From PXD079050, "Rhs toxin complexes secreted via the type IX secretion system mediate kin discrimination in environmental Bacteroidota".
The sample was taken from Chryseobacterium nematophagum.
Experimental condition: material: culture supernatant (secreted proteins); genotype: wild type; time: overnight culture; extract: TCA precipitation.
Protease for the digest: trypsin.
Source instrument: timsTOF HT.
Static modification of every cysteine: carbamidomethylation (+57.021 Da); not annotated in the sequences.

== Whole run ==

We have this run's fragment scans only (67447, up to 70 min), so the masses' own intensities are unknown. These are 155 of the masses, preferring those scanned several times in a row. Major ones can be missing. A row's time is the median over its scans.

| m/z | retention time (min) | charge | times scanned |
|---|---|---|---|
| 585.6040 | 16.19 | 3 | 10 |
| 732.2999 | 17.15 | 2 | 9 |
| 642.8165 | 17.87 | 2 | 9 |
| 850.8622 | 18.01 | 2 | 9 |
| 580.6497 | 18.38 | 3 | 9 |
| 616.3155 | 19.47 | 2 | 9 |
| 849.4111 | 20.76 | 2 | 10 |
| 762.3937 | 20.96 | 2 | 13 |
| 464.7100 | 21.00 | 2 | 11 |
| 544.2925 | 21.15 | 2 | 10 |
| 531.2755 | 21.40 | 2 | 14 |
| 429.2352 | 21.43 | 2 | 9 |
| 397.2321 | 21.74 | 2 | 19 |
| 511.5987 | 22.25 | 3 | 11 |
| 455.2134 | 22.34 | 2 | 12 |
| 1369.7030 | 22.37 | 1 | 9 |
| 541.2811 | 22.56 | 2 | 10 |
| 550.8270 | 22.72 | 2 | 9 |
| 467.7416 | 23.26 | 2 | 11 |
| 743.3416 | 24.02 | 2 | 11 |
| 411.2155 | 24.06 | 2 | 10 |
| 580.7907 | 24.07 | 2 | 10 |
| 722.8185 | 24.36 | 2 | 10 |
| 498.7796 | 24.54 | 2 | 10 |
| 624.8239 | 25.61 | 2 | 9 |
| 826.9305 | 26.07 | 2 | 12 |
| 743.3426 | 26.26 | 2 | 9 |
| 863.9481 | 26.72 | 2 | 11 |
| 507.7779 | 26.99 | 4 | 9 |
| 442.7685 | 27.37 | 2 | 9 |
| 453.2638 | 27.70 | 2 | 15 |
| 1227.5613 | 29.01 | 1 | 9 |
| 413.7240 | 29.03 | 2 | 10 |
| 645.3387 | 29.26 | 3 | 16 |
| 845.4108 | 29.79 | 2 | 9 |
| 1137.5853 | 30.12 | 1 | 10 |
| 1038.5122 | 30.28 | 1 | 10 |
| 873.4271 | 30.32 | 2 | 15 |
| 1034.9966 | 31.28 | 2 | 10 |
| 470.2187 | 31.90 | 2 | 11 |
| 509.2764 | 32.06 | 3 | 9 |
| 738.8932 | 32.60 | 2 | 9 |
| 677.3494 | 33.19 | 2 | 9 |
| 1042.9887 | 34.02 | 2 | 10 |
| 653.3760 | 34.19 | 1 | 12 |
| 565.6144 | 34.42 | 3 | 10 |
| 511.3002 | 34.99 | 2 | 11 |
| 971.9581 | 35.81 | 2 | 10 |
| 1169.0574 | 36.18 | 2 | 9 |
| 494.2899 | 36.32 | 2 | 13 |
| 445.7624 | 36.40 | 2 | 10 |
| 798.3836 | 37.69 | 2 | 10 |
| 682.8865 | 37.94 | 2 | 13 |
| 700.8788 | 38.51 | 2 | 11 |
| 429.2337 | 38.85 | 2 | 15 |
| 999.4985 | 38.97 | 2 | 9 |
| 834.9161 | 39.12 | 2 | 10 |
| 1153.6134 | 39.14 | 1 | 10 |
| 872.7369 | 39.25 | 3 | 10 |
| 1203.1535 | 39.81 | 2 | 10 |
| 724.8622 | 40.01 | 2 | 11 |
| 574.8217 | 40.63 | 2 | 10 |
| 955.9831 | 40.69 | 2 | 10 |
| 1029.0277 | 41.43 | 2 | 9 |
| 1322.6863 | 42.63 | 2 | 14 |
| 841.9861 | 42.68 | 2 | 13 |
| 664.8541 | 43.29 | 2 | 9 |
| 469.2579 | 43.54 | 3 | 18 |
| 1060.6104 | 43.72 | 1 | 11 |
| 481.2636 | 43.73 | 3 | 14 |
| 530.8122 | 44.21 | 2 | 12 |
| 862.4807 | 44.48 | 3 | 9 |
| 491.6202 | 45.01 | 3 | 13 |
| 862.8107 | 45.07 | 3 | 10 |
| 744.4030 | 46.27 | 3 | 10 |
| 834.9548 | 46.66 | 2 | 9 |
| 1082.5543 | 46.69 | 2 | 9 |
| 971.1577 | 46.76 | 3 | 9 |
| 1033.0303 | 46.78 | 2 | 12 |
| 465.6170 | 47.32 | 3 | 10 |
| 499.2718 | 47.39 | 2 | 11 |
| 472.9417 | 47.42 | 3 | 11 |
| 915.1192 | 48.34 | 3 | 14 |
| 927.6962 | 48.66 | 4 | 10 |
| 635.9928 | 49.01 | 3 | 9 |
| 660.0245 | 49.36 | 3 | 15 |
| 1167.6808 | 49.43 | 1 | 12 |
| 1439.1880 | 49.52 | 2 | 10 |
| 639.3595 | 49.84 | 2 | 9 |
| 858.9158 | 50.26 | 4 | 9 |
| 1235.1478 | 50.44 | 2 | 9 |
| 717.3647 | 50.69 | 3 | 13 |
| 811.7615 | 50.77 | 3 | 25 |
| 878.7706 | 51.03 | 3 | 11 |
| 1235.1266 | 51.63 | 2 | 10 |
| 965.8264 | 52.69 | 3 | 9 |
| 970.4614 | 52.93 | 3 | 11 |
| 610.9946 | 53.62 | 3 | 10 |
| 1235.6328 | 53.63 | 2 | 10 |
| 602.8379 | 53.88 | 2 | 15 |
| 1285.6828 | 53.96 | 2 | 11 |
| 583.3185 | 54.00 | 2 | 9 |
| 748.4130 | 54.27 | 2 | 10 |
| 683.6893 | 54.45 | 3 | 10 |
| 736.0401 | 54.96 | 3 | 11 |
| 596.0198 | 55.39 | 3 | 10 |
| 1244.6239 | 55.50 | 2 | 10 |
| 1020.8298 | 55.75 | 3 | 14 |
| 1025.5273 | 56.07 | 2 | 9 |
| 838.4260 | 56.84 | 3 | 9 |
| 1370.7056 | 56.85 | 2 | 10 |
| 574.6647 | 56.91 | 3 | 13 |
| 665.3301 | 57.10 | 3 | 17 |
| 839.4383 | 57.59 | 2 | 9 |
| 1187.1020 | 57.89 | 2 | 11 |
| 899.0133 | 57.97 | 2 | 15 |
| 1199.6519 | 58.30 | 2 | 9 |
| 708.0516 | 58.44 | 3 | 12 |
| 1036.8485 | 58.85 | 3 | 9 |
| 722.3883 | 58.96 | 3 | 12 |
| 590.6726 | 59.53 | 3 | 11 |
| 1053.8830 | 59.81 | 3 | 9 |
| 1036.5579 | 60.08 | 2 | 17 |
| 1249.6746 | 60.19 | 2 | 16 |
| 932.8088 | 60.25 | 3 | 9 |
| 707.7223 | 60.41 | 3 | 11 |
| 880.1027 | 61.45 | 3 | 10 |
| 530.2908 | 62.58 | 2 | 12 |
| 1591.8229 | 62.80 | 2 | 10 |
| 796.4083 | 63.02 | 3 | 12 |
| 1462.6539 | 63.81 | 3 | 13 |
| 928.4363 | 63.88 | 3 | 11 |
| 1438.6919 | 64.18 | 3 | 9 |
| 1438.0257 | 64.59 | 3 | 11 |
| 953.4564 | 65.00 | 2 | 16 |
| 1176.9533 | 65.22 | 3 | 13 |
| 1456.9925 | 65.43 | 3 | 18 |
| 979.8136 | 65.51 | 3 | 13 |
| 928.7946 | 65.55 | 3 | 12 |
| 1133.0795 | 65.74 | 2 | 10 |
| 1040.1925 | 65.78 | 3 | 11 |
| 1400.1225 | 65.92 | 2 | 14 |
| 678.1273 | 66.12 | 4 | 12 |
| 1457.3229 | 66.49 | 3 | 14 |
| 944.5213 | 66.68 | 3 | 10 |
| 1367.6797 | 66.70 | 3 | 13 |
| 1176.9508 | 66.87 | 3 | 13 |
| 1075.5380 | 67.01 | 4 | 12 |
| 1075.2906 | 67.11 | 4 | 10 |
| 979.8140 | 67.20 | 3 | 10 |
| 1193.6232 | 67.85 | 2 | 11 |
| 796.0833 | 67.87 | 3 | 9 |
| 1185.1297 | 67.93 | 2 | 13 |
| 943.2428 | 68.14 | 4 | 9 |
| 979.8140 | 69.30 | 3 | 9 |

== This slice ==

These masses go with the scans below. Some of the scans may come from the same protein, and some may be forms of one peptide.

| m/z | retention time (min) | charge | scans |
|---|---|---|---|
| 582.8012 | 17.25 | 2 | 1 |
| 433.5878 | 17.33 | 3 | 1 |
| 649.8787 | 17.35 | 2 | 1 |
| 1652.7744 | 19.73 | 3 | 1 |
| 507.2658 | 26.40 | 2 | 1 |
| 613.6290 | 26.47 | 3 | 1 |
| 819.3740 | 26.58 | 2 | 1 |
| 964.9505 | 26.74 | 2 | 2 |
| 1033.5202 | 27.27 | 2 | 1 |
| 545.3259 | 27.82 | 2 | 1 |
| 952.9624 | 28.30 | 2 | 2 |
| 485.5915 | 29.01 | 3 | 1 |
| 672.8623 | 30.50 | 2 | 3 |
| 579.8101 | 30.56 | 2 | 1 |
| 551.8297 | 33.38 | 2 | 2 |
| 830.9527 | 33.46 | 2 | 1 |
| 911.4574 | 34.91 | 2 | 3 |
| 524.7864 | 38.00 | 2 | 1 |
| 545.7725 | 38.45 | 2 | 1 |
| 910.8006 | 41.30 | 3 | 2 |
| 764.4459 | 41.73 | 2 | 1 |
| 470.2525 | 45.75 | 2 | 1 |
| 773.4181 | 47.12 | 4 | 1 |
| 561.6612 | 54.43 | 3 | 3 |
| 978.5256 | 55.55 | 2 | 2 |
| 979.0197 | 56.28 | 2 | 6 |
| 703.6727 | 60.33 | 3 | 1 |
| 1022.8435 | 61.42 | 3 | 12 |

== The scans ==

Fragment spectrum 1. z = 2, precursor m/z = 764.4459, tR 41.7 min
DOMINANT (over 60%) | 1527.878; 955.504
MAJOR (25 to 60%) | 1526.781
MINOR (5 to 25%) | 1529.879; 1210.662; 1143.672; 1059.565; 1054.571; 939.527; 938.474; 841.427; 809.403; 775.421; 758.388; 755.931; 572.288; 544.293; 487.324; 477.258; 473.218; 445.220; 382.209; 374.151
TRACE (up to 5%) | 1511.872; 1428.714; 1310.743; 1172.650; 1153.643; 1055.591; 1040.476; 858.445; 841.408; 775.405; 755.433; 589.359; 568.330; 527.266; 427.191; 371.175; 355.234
Candidate: KNLLNENILTEVK
Chance of being right: 90%
From: Uncharacterized protein (D1632_16755, A0A3M7L7H2)
Fragment matches:
b10-H2O^2: 568.330
y5: 589.359
p-H2O^2: 755.433
p-NH3^2: 755.931
b7-NH3: 809.403
b8: 939.527
y9: 1059.565
b10: 1153.643
y10: 1172.650
p: 1527.878

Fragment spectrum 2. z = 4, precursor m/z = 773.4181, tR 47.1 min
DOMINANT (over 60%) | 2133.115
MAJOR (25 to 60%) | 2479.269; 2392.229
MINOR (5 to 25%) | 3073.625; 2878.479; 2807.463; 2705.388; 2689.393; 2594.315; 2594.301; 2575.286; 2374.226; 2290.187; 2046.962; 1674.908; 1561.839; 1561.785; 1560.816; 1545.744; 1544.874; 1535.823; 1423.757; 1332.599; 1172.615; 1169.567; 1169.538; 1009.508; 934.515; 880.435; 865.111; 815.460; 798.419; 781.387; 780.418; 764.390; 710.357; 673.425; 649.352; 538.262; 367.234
Candidate: IVATLNSTGTPSQFLHASEAIHGDLGVVQK
Chance of being right: 90%
From: KpsF/GutQ family sugar-phosphate isomerase (D1632_12165, A0A3M7L8M8)
Fragment matches:
b4-H2O: 367.234
y8: 815.460
y25^3: 865.111
y9-H2O: 934.515
y14: 1423.757
y15: 1560.816
y20: 2133.115
y23-H2O: 2374.226
y23: 2392.229
y24: 2479.269
y25-H2O: 2575.286
y27: 2807.463
y28: 2878.479

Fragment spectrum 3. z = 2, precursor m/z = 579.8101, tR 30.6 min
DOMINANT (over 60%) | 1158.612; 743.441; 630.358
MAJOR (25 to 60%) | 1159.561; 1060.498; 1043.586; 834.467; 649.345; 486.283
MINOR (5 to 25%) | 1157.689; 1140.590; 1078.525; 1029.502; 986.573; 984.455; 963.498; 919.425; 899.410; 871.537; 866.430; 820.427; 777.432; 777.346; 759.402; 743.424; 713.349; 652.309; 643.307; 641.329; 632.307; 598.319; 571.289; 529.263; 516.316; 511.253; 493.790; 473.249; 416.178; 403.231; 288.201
Candidate: DGDKINLEVR
Chance of being right: 99%
From: Outer membrane protein assembly factor BamA (bamA, A0A3M7LES7)
Fragment matches:
y3: 403.231
b4: 416.178
y8^2: 493.790
b5-H2O: 511.253
y4: 516.316
b5: 529.263
y5: 630.358
b6: 643.307
y6: 743.441
y7: 871.537
y8: 986.573
y9: 1043.586
p: 1158.612

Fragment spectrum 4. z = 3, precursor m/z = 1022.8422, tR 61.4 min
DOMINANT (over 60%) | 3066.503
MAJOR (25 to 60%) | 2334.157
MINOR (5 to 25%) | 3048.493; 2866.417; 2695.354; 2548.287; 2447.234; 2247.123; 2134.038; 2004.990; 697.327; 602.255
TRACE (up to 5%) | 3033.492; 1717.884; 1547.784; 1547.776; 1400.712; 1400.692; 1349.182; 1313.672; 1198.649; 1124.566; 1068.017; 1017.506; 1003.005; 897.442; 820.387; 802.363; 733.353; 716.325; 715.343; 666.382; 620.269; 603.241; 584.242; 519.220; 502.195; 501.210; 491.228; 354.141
Candidate: unassigned
Seems to contain ions of: EAGNFTISLEGTEGLFSNGQAIYLYDKK/3 at m/z 1022.51, with b5 519.220, b6 620.269, y5 666.382, b7 733.353, b8 820.387, y10 1198.649

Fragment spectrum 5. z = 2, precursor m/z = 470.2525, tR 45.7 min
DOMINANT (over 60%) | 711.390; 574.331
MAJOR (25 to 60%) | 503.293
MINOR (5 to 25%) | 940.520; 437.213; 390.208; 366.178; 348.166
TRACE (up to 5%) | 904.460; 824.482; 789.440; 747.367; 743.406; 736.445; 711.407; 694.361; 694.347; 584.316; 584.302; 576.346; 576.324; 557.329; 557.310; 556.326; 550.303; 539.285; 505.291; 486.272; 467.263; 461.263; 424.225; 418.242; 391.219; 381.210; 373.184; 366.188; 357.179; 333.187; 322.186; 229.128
Candidate: ELFIN[+0.9840]FR
Chance of being right: 70%
Next best: something else (30%)
From: Glycogen synthase (glgA, A0A3M7TH12), if the peptide is right
Fragment matches:
y2: 322.186
b3: 390.208
y3: 437.213
b4: 503.293
y4: 550.303
b6-H2O: 747.367

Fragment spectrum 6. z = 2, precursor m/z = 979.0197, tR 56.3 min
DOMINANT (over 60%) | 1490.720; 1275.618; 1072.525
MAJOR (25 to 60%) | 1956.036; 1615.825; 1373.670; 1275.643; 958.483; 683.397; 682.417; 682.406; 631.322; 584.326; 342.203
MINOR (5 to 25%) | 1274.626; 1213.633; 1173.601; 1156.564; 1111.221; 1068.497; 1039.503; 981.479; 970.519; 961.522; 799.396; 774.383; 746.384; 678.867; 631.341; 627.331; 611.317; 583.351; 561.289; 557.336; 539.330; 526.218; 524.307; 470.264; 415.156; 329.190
Candidate: DLLQ[+0.9840]LVTTNNVNALENGK
Chance of being right: 45%
Next best: something else (55%)
From: Aminomethyltransferase (gcvT, A0A3M7LE30), if the peptide is right
Fragment matches:
b3: 342.203
b5: 584.326
y6: 631.341
b6: 683.397
y9: 958.483
p-NH3^2: 970.519
y10: 1072.525
y11-NH3: 1156.564
y11: 1173.601
y12: 1274.626
y15: 1615.825

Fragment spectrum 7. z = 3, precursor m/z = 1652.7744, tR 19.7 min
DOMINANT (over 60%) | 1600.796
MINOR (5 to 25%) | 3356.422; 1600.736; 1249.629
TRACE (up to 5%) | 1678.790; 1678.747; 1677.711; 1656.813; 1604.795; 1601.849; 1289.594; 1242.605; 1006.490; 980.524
Candidate: no reliable match

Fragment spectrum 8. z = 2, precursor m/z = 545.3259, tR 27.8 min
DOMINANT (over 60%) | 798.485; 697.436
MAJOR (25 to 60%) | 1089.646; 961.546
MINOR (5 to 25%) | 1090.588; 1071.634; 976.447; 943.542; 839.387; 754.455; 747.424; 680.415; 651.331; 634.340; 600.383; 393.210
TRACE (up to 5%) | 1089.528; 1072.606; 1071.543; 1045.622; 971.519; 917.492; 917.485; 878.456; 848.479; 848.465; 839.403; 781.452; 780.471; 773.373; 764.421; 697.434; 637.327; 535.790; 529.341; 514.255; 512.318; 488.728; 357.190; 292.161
Candidate: KYTPAQILR
Chance of being right: 99%
From: Outer membrane protein assembly factor BamA (bamA, A0A3M7LES7)
Fragment matches:
b2: 292.161
b3: 393.210
y4-NH3: 512.318
y4: 529.341
y5: 600.383
y6-NH3: 680.415
y6: 697.436
y7-H2O: 780.471
y7-NH3: 781.452
y7: 798.485
y8-H2O: 943.542
y8: 961.546
p: 1089.646

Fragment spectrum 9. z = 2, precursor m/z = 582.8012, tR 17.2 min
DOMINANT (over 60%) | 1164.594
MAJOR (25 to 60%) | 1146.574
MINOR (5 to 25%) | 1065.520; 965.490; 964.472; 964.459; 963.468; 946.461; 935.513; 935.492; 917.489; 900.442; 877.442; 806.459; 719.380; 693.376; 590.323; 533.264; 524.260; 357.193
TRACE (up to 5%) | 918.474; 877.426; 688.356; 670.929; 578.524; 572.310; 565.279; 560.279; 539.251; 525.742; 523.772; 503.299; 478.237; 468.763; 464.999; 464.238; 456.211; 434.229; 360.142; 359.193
Candidate: VTSGTQ[+0.9840]SPMKK
Chance of being right: 99%
From: Aminomethyltransferase (gcvT, A0A3M7LE30)
Fragment matches:
int. PMK: 357.193
y4: 503.299
y10-H2O^2: 524.260
y10^2: 533.264
y8: 877.442
y9-H2O: 946.461
y9: 964.472
y10: 1065.520
p: 1164.594

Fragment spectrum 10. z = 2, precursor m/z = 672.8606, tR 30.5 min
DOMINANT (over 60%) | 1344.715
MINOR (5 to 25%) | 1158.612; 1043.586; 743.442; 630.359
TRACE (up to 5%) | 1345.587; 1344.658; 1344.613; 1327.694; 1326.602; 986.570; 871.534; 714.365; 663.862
Relative to scan 3, this peptide measures about 186.10 Da heavier. The peaks in common include scan 3's y5, y6, y7, y8 and y9.
Candidate: SVDGDKINLEVR
Chance of being right: 99%
From: Outer membrane protein assembly factor BamA (bamA, A0A3M7LES7)
Fragment matches:
y5: 630.359
p-H2O^2: 663.862
y6: 743.442
y7: 871.534
y8: 986.570
y9: 1043.586
y10: 1158.612
p: 1344.715

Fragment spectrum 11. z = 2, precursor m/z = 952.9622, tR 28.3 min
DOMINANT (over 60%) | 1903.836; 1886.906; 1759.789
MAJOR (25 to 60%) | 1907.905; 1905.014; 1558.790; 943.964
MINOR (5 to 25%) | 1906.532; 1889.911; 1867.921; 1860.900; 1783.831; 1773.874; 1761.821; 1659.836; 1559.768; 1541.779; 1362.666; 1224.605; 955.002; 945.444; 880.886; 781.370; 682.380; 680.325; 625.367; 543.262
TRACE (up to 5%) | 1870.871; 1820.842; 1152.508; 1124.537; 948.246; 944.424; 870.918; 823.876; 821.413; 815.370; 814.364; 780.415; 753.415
Candidate: MNTPVHTENQAGTYTLK
Chance of being right: 99%
From: Outer membrane protein assembly factor BamA (bamA, A0A3M7LES7)
Fragment matches:
b5: 543.262
y5: 625.367
b6: 680.325
y6: 682.380
y7: 753.415
b7: 781.370
b15-H2O^2: 814.364
y15-H2O^2: 821.413
b16-H2O^2: 870.918
p-H2O^2: 943.964
b10: 1152.508
y12: 1362.666
y14-NH3: 1541.779
y14: 1558.790
y15: 1659.836
y16: 1773.874

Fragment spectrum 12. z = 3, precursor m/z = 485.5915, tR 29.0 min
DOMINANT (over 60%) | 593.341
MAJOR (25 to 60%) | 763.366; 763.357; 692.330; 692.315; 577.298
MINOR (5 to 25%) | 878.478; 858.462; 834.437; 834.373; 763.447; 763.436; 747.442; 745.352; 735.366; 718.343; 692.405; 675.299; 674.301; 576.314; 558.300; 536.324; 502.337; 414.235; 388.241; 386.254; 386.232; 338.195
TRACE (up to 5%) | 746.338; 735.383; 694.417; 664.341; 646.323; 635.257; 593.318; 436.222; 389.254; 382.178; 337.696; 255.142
Candidate: KGDIYDAVGFNKK
Chance of being right: 99%
From: Outer membrane protein assembly factor BamA (bamA, A0A3M7LES7)
Fragment matches:
y6-NH3^2: 338.195
b7^2: 382.178
y3: 389.254
b4: 414.235
y4: 536.324
y5-NH3: 576.314
b5: 577.298
y5: 593.341
b12-NH3^2: 646.323
b6-NH3: 675.299
b6: 692.330
y6: 692.405
a7: 735.366
b7-H2O: 745.352
b7-NH3: 746.338
b7: 763.366
y7: 763.447
y8: 878.478

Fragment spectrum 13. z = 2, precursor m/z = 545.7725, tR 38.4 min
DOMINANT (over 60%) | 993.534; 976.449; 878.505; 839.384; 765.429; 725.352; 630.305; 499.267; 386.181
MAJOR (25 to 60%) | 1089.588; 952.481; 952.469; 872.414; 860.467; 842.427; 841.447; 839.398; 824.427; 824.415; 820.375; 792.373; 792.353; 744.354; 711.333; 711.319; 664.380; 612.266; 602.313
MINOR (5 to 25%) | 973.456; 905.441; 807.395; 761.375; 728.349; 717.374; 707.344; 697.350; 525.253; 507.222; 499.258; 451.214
Candidate: THFLMNQSL
Chance of being right: 98%
From: Outer membrane protein assembly factor BamA (bamA, A0A3M7LES7)
Fragment matches:
b3: 386.181
b4: 499.267
a5: 602.313
b5: 630.305
b6: 744.354
b7: 872.414

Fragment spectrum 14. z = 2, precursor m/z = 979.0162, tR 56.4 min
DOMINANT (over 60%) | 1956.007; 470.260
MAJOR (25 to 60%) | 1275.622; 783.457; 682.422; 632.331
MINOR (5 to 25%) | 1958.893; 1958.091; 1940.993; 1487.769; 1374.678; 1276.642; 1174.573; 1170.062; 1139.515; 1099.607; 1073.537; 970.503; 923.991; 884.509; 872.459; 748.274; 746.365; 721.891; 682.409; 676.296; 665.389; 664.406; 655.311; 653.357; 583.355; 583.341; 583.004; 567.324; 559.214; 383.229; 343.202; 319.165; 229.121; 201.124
Candidate: DLLQLVTTNNVNALEN[+0.9840]GK
Chance of being right: 90%
From: Aminomethyltransferase (gcvT, A0A3M7LE30)
Fragment matches:
a2: 201.124
b2: 229.121
y3: 319.165
b4: 470.260
b5: 583.341
y6: 632.331
b6-H2O: 664.406
b6-NH3: 665.389
b6: 682.409
y7: 746.365
b7: 783.457
b8: 884.509
p-NH3^2: 970.503
y10: 1073.537
y11: 1174.573
y12: 1275.622
y13: 1374.678
y14: 1487.769

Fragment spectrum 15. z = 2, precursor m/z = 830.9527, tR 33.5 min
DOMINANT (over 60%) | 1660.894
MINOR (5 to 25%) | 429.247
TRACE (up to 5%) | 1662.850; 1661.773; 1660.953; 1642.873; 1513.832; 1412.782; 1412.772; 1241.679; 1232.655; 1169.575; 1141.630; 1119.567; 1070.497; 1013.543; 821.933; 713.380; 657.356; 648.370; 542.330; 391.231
Candidate: FTGLTKGEAVDIPGQK
Chance of being right: 90%
From: Outer membrane protein assembly factor BamA (bamA, A0A3M7LES7)
Fragment matches:
y4: 429.247
y5: 542.330
b6: 648.370
y6: 657.356
p-H2O^2: 821.933
y10: 1013.543
b11: 1119.567
y11: 1141.630
b12: 1232.655
y14: 1412.772
y15: 1513.832
p: 1660.894

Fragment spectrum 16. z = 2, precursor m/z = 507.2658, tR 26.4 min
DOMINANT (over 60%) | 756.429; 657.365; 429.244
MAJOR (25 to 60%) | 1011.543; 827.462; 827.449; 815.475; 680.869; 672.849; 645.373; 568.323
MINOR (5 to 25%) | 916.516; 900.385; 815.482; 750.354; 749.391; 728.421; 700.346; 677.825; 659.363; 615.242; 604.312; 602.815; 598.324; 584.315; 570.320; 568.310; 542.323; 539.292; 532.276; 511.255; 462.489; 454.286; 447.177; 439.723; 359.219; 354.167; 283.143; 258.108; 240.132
Relative to scan 15, this peptide measures about 647.37 Da lighter. Shared peaks include scan 15's y4, y5 and y6.
Candidate: GEAVDIPGQK
Chance of being right: 99%
From: Outer membrane protein assembly factor BamA (bamA, A0A3M7LES7)
Fragment matches:
b3: 258.108
int. PGQ: 283.143
y4: 429.244
y5: 542.323
y6: 657.365
y7: 756.429
y8: 827.462

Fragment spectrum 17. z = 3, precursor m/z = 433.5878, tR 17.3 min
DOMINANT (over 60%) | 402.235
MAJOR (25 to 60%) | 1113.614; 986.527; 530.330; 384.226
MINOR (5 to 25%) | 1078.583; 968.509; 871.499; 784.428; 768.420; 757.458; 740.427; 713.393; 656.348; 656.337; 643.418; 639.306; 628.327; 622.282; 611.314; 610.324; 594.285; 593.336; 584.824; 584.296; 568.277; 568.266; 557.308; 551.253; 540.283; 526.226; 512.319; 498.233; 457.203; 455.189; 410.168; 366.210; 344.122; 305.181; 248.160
Candidate: LAKDNNLKPGTK
Chance of being right: 99%
From: Outer membrane protein assembly factor BamA (bamA, A0A3M7LES7)
Fragment matches:
y2: 248.160
y3: 305.181
int. DNN: 344.122
y4-H2O: 384.226
y4: 402.235
int. DNNL: 457.203
y5-H2O: 512.319
y5: 530.330
y11-NH3^2: 584.824
y11^2: 593.336
b6-NH3: 639.306
y6: 643.418
b6: 656.337
y7-NH3: 740.427
y7: 757.458
y8: 871.499
y9-H2O: 968.509
y9: 986.527

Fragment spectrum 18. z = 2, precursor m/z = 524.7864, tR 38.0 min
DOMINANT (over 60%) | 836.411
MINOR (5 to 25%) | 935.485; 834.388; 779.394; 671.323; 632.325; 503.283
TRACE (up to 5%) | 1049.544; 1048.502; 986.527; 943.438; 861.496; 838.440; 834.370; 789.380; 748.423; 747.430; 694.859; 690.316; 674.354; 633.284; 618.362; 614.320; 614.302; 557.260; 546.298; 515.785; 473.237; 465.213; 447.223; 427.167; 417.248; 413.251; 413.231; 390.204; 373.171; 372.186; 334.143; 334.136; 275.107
Candidate: LVGFELQDK
Chance of being right: 99%
From: Aminomethyltransferase (gcvT, A0A3M7LE30)
Fragment matches:
y3-H2O: 372.186
y3-NH3: 373.171
y3: 390.204
b4: 417.248
int. GFEL: 447.223
y4: 503.283
p-H2O^2: 515.785
b5: 546.298
y5-H2O: 614.320
y5: 632.325
y6: 779.394
y7: 836.411
y8: 935.485

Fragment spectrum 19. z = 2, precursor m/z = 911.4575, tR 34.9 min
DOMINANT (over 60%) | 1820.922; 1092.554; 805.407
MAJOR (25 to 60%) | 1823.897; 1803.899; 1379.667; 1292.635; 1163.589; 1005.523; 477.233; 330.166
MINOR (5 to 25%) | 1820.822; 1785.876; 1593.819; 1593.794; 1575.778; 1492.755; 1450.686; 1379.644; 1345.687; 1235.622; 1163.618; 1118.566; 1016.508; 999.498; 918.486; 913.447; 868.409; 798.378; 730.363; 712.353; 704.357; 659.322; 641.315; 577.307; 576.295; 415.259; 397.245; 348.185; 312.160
Candidate: VETISEASSLTQVENSK
Chance of being right: 99%
From: Uncharacterized protein (D1632_16755, A0A3M7L7H2)
Fragment matches:
b3-H2O: 312.160
b3: 330.166
y3: 348.185
y4: 477.233
y5: 576.295
b6-H2O: 641.315
b6: 659.322
y6: 704.357
b7-H2O: 712.353
b7: 730.363
y7: 805.407
y8: 918.486
b10-H2O: 999.498
y9: 1005.523
y10: 1092.554
b11: 1118.566
y11: 1163.589
y12: 1292.635
b13: 1345.687
y13: 1379.667
y14: 1492.755
y15-H2O: 1575.778
y15: 1593.794

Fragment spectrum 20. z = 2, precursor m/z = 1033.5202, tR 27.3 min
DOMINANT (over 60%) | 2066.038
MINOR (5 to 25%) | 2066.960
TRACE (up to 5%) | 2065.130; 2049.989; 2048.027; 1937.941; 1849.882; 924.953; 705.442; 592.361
Candidate: VKINHIEFEGNEHVSDAK
Chance of being right: 60%
Next best: something else (40%)
From: Outer membrane protein assembly factor BamA (bamA, A0A3M7LES7), if the peptide is right
Fragment matches:
b5: 592.361
b6: 705.442
b16^2: 924.953
p: 2066.038

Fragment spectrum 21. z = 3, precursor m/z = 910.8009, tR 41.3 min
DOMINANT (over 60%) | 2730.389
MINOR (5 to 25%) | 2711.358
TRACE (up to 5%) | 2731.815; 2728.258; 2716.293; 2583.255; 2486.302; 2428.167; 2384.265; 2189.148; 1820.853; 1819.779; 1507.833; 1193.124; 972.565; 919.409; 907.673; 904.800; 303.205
Candidate: MNTPVHTENQAGTYTLKDIVVDGVK
Chance of being right: 60%
Next best: something else (40%)
From: Outer membrane protein assembly factor BamA (bamA, A0A3M7LES7), if the peptide is right
Fragment matches:
y3: 303.205
p-H2O^3: 904.800
y9: 972.565
y14: 1507.833
y22: 2384.265
b22: 2428.167

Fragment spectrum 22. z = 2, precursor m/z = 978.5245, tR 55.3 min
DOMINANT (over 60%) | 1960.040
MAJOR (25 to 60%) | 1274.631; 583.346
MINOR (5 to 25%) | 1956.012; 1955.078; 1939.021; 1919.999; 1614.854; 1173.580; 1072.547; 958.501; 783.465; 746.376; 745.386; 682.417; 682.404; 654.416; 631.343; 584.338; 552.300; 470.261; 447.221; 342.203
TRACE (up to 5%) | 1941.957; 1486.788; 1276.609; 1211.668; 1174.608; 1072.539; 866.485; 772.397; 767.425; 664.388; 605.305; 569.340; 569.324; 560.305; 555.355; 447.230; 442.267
Against scan 14, this peptide measures about 0.98 Da lighter. The peaks in common include that scan's b4, b5, b6 and b7. Moved by the same mass: that scan's y6 to 631.343, y7 to 745.386, y10 to 1072.539, y11 to 1173.580, y12 to 1274.631.
Candidate: DLLQLVTTNNVNALENGK
Chance of being right: 99%
From: Aminomethyltransferase (gcvT, A0A3M7LE30)
Fragment matches:
b3: 342.203
a4: 442.267
y4: 447.221
b4: 470.261
a5: 555.355
y5: 560.305
b5: 583.346
y6: 631.343
a6: 654.416
b6: 682.417
y7: 745.386
b7: 783.465
y9: 958.501
y10: 1072.539
y11: 1173.580
b11: 1211.668
y12: 1274.631
y14: 1486.788
y15: 1614.854

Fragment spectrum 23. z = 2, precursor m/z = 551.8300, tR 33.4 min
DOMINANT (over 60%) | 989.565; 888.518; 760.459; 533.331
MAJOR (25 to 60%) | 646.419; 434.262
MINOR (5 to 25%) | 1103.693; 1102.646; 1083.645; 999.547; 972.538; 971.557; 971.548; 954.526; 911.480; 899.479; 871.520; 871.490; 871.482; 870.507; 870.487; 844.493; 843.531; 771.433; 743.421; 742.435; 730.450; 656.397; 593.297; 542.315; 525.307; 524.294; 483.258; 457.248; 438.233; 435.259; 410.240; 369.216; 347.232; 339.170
Candidate: ITQNLVSSLK
Chance of being right: 99%
From: Outer membrane protein assembly factor BamA (bamA, A0A3M7LES7)
Fragment matches:
y3: 347.232
y4: 434.262
y5: 533.331
y6: 646.419
y7: 760.459
y8-H2O: 870.507
y8-NH3: 871.490
y8: 888.518
y9-H2O: 971.548
y9-NH3: 972.538
y9: 989.565
p: 1102.646

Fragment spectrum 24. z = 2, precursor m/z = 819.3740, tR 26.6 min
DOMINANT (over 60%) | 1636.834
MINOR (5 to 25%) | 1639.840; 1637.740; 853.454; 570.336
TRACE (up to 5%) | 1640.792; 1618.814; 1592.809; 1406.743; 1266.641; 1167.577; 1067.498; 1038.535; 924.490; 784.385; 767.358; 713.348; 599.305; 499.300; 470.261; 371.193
Candidate: YDYKENSALYDEK
Chance of being right: 60%
Next best: something else (40%)
From: Uncharacterized protein (D1632_16755, A0A3M7L7H2), if the peptide is right
Fragment matches:
p: 1637.740

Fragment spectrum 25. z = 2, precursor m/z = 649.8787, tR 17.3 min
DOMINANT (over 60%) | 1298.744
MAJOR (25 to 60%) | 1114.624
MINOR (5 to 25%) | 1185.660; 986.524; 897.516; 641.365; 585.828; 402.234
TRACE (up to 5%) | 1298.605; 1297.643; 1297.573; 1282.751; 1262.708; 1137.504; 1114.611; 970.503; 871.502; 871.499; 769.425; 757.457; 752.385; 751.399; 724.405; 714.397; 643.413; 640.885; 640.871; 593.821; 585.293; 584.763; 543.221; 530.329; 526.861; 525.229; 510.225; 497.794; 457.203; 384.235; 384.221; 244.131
The same neutral mass as scan 17, at another charge and at about the same time. Shared peaks include scan 17's y4, y5, y6, y7, y8 and y9.
Candidate: LAKDNNLKPGTK
Chance of being right: 99%
From: Outer membrane protein assembly factor BamA (bamA, A0A3M7LES7)
Fragment matches:
int. KD: 244.131
y4-H2O: 384.221
y4: 402.234
int. DNNL: 457.203
b9^2: 497.794
y5: 530.329
p-H2O^2: 640.871
p-NH3^2: 641.365
y6: 643.413
b7-NH3: 752.385
y7: 757.457
b7: 769.425
y8: 871.499
b8: 897.516
y9: 986.524
y10: 1114.624
y11: 1185.660
p: 1298.744

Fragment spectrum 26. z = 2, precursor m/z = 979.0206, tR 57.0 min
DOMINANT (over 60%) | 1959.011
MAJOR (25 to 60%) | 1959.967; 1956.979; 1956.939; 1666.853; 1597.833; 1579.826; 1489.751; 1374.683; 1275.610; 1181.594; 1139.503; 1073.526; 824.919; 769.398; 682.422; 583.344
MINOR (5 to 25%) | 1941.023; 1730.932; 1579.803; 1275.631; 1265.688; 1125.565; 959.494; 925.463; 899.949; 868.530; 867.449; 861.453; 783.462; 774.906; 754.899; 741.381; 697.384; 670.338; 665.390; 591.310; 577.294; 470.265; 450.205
The same precursor as scan 14. The peaks in common include that scan's b4, b5, b6, b7, y10, y12 and y13.
Candidate: DLLQLVTTNNVNALEN[+0.9840]GK
Chance of being right: 55%
Next best: DLLQLVTTNN[+0.9840]VNALENGK (15%); DLLQLVTTNNVN[+0.9840]ALENGK (10%); something else (20%)
The doubt is over which residue is modified.
From: Aminomethyltransferase (gcvT, A0A3M7LE30)
Fragment matches, taking the likeliest candidate:
b4: 470.265
b5: 583.344
b6-NH3: 665.390
b6: 682.422
b7: 783.462
y9: 959.494
y10: 1073.526
y12: 1275.610
y13: 1374.683
y15-H2O: 1597.833

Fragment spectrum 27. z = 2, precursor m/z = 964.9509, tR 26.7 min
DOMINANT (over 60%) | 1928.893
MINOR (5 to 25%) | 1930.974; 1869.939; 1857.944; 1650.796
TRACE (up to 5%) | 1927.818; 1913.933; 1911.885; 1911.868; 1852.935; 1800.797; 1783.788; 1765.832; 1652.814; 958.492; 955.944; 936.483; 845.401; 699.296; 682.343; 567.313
Candidate: YDYKENSALYDEKYK
Chance of being right: 90%
From: Uncharacterized protein (D1632_16755, A0A3M7L7H2)
Fragment matches:
y4: 567.313
y5: 682.343
b5: 699.296
y6: 845.401
p-H2O^2: 955.944
y7: 958.492
y13: 1650.796
y14: 1765.832
p: 1928.893

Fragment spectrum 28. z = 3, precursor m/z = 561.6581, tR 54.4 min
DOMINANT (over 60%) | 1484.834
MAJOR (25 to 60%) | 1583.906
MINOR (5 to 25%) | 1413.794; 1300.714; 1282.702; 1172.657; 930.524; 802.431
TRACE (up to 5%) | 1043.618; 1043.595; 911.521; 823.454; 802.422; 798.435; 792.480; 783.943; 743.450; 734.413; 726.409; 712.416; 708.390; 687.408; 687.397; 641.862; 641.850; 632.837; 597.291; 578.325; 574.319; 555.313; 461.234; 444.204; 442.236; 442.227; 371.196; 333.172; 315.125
Candidate: VVAIQEIKDLLQDAK
Chance of being right: 99%
From: Large ribosomal subunit protein uL10 (rplJ, A0A3M7TMI0)
Fragment matches:
y3: 333.172
int. IQE: 371.196
int. AIQE: 442.227
y4-NH3: 444.204
y4: 461.234
y5: 574.319
y10-NH3^2: 578.325
y11-H2O^2: 641.850
y6: 687.408
y13-NH3^2: 734.413
y14-NH3^2: 783.943
y7: 802.431
y8: 930.524
y9: 1043.618
y10: 1172.657
y11-H2O: 1282.702
y11: 1300.714
y12: 1413.794
y13: 1484.834
y14: 1583.906

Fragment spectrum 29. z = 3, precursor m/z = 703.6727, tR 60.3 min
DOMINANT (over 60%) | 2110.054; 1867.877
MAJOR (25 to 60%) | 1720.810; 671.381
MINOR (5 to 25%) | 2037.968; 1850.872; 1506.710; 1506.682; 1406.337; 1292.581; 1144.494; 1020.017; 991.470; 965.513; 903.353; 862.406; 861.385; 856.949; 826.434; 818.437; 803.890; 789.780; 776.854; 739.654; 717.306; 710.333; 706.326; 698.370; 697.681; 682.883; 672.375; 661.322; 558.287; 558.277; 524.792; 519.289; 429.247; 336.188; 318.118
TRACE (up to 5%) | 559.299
Candidate: AGLFDVSHMGQ[+0.9840]FFIEGPGAK
Chance of being right: 90%
From: Aminomethyltransferase (gcvT, A0A3M7LE30)
Fragment matches:
y7^2: 336.188
y5: 429.247
y6: 558.287
y7: 671.381
p-H2O^3: 697.681
y13^2: 710.333
y8: 818.437
y9: 965.513
b11: 1144.494
y14: 1506.710
y16: 1720.810
y17-NH3: 1850.872
y17: 1867.877
y19: 2037.968

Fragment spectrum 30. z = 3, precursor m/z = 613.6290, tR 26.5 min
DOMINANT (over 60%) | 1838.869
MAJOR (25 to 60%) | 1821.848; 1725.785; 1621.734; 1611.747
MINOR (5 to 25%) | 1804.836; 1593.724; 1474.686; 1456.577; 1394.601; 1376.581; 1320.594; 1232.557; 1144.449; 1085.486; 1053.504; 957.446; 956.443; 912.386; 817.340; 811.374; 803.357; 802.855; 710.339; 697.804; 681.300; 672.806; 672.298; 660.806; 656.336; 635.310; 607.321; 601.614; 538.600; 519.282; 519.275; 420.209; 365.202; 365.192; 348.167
Candidate: INHIEFEGNEHVSDAK
Chance of being right: 99%
From: Outer membrane protein assembly factor BamA (bamA, A0A3M7LES7)
Fragment matches:
b3-NH3: 348.167
b3: 365.192
y4: 420.209
y5: 519.275
b5: 607.321
y6: 656.336
b11^2: 660.806
y12-H2O^2: 672.298
y12^2: 681.300
b12^2: 710.339
b14-NH3^2: 802.855
b14-NH3^2+i: 803.357
b14^2: 811.374
y9: 956.443
y9+i: 957.446
y10: 1085.486
y11: 1232.557
b11: 1320.594
y13: 1474.686
y14-H2O: 1593.724
y14: 1611.747
b14: 1621.734
y15: 1725.785
p: 1838.869

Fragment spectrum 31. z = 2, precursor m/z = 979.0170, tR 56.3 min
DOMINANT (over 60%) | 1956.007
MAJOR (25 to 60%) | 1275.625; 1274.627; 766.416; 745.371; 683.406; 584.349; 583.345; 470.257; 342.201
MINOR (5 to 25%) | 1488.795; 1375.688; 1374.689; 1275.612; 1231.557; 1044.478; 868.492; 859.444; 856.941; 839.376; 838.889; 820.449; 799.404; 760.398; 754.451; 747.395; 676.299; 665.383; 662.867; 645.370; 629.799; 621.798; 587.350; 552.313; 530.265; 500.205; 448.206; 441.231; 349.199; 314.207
Candidate: DLLQLVTTN[+0.9840]NVNALENGK
Chance of being right: 15%
Next best: DLLQLVTTNN[+0.9840]VNALENGK (15%); DLLQLVTTNNVNALEN[+0.9840]GK (10%); something else (60%)
The doubt is over which residue is modified.
From: Aminomethyltransferase (gcvT, A0A3M7LE30), if the peptide is right
Fragment matches, taking the likeliest candidate:
a3: 314.207
b3: 342.201
b4: 470.257
b5: 583.345
y12-NH3^2: 629.799
b6-NH3: 665.383
y7: 745.371
y15-H2O^2: 799.404
y12: 1275.612
y13: 1374.689
y13+i: 1375.688

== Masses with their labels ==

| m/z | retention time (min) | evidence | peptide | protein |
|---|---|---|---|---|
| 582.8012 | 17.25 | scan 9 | VTSGTQ[+0.9840]SPMKK | gcvT |
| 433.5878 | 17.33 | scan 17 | LAKDNNLKPGTK | bamA |
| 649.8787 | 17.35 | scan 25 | LAKDNNLKPGTK | bamA |
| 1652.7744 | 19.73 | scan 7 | not assigned | - |
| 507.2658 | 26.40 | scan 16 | GEAVDIPGQK | bamA |
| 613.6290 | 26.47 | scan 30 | INHIEFEGNEHVSDAK | bamA |
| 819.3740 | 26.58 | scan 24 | YDYKENSALYDEK (uncertain) | Uncharacterized protein (A0A3M7L7H2), if the peptide is right |
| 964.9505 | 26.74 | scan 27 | YDYKENSALYDEKYK | Uncharacterized protein (A0A3M7L7H2) |
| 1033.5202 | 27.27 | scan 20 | VKINHIEFEGNEHVSDAK (uncertain) | bamA, if the peptide is right |
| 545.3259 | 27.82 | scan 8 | KYTPAQILR | bamA |
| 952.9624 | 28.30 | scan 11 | MNTPVHTENQAGTYTLK | bamA |
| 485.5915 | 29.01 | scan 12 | KGDIYDAVGFNKK | bamA |
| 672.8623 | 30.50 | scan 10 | SVDGDKINLEVR | bamA |
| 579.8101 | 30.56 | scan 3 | DGDKINLEVR | bamA |
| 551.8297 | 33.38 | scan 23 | ITQNLVSSLK | bamA |
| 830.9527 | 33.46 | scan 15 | FTGLTKGEAVDIPGQK | bamA |
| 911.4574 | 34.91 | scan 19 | VETISEASSLTQVENSK | Uncharacterized protein (A0A3M7L7H2) |
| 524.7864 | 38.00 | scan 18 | LVGFELQDK | gcvT |
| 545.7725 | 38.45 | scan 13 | THFLMNQSL | bamA |
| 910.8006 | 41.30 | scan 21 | MNTPVHTENQAGTYTLKDIVVDGVK (uncertain) | bamA, if the peptide is right |
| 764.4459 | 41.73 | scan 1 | KNLLNENILTEVK | Uncharacterized protein (A0A3M7L7H2) |
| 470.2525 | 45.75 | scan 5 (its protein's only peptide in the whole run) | ELFIN[+0.9840]FR (uncertain) | glgA, if the peptide is right (rests on one peptide) |
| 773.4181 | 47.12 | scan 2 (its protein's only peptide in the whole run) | IVATLNSTGTPSQFLHASEAIHGDLGVVQK | KpsF/GutQ family sugar-phosphate isomerase (A0A3M7L8M8) (rests on one peptide) |
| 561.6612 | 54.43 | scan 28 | VVAIQEIKDLLQDAK | rplJ |
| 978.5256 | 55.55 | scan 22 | DLLQLVTTNNVNALENGK | gcvT |
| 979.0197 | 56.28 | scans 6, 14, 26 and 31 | DLLQLVTTNNVNALEN[+0.9840]GK | gcvT |
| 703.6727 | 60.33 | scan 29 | AGLFDVSHMGQ[+0.9840]FFIEGPGAK | gcvT |
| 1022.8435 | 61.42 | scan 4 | not assigned | - |

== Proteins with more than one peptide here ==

- Scans 1, 19 and 27: 3 peptides of Uncharacterized protein (D1632_16755, A0A3M7L7H2). These scans cover residues 7-19, 32-46 and 73-89 of its 180 residues. Scan 24 may belong here too.
- Scans 3, 8, 10, 11, 12, 13, 15, 16, 17, 23, 25 and 30: 11 peptides of Outer membrane protein assembly factor BamA (bamA, A0A3M7LES7). These scans cover residues 29-45, 54-78, 137-158, 203-218, 321-333, 366-377 and 838-846 of its 846 residues. Scans 20 and 21 may belong here too.
- Scans 9, 14, 18, 22, 26 and 29: 4 peptides of Aminomethyltransferase (gcvT, A0A3M7LE30). These scans cover residues 43-80, 282-290 and 310-320 of its 358 residues. Scans 6 and 31 may belong here too.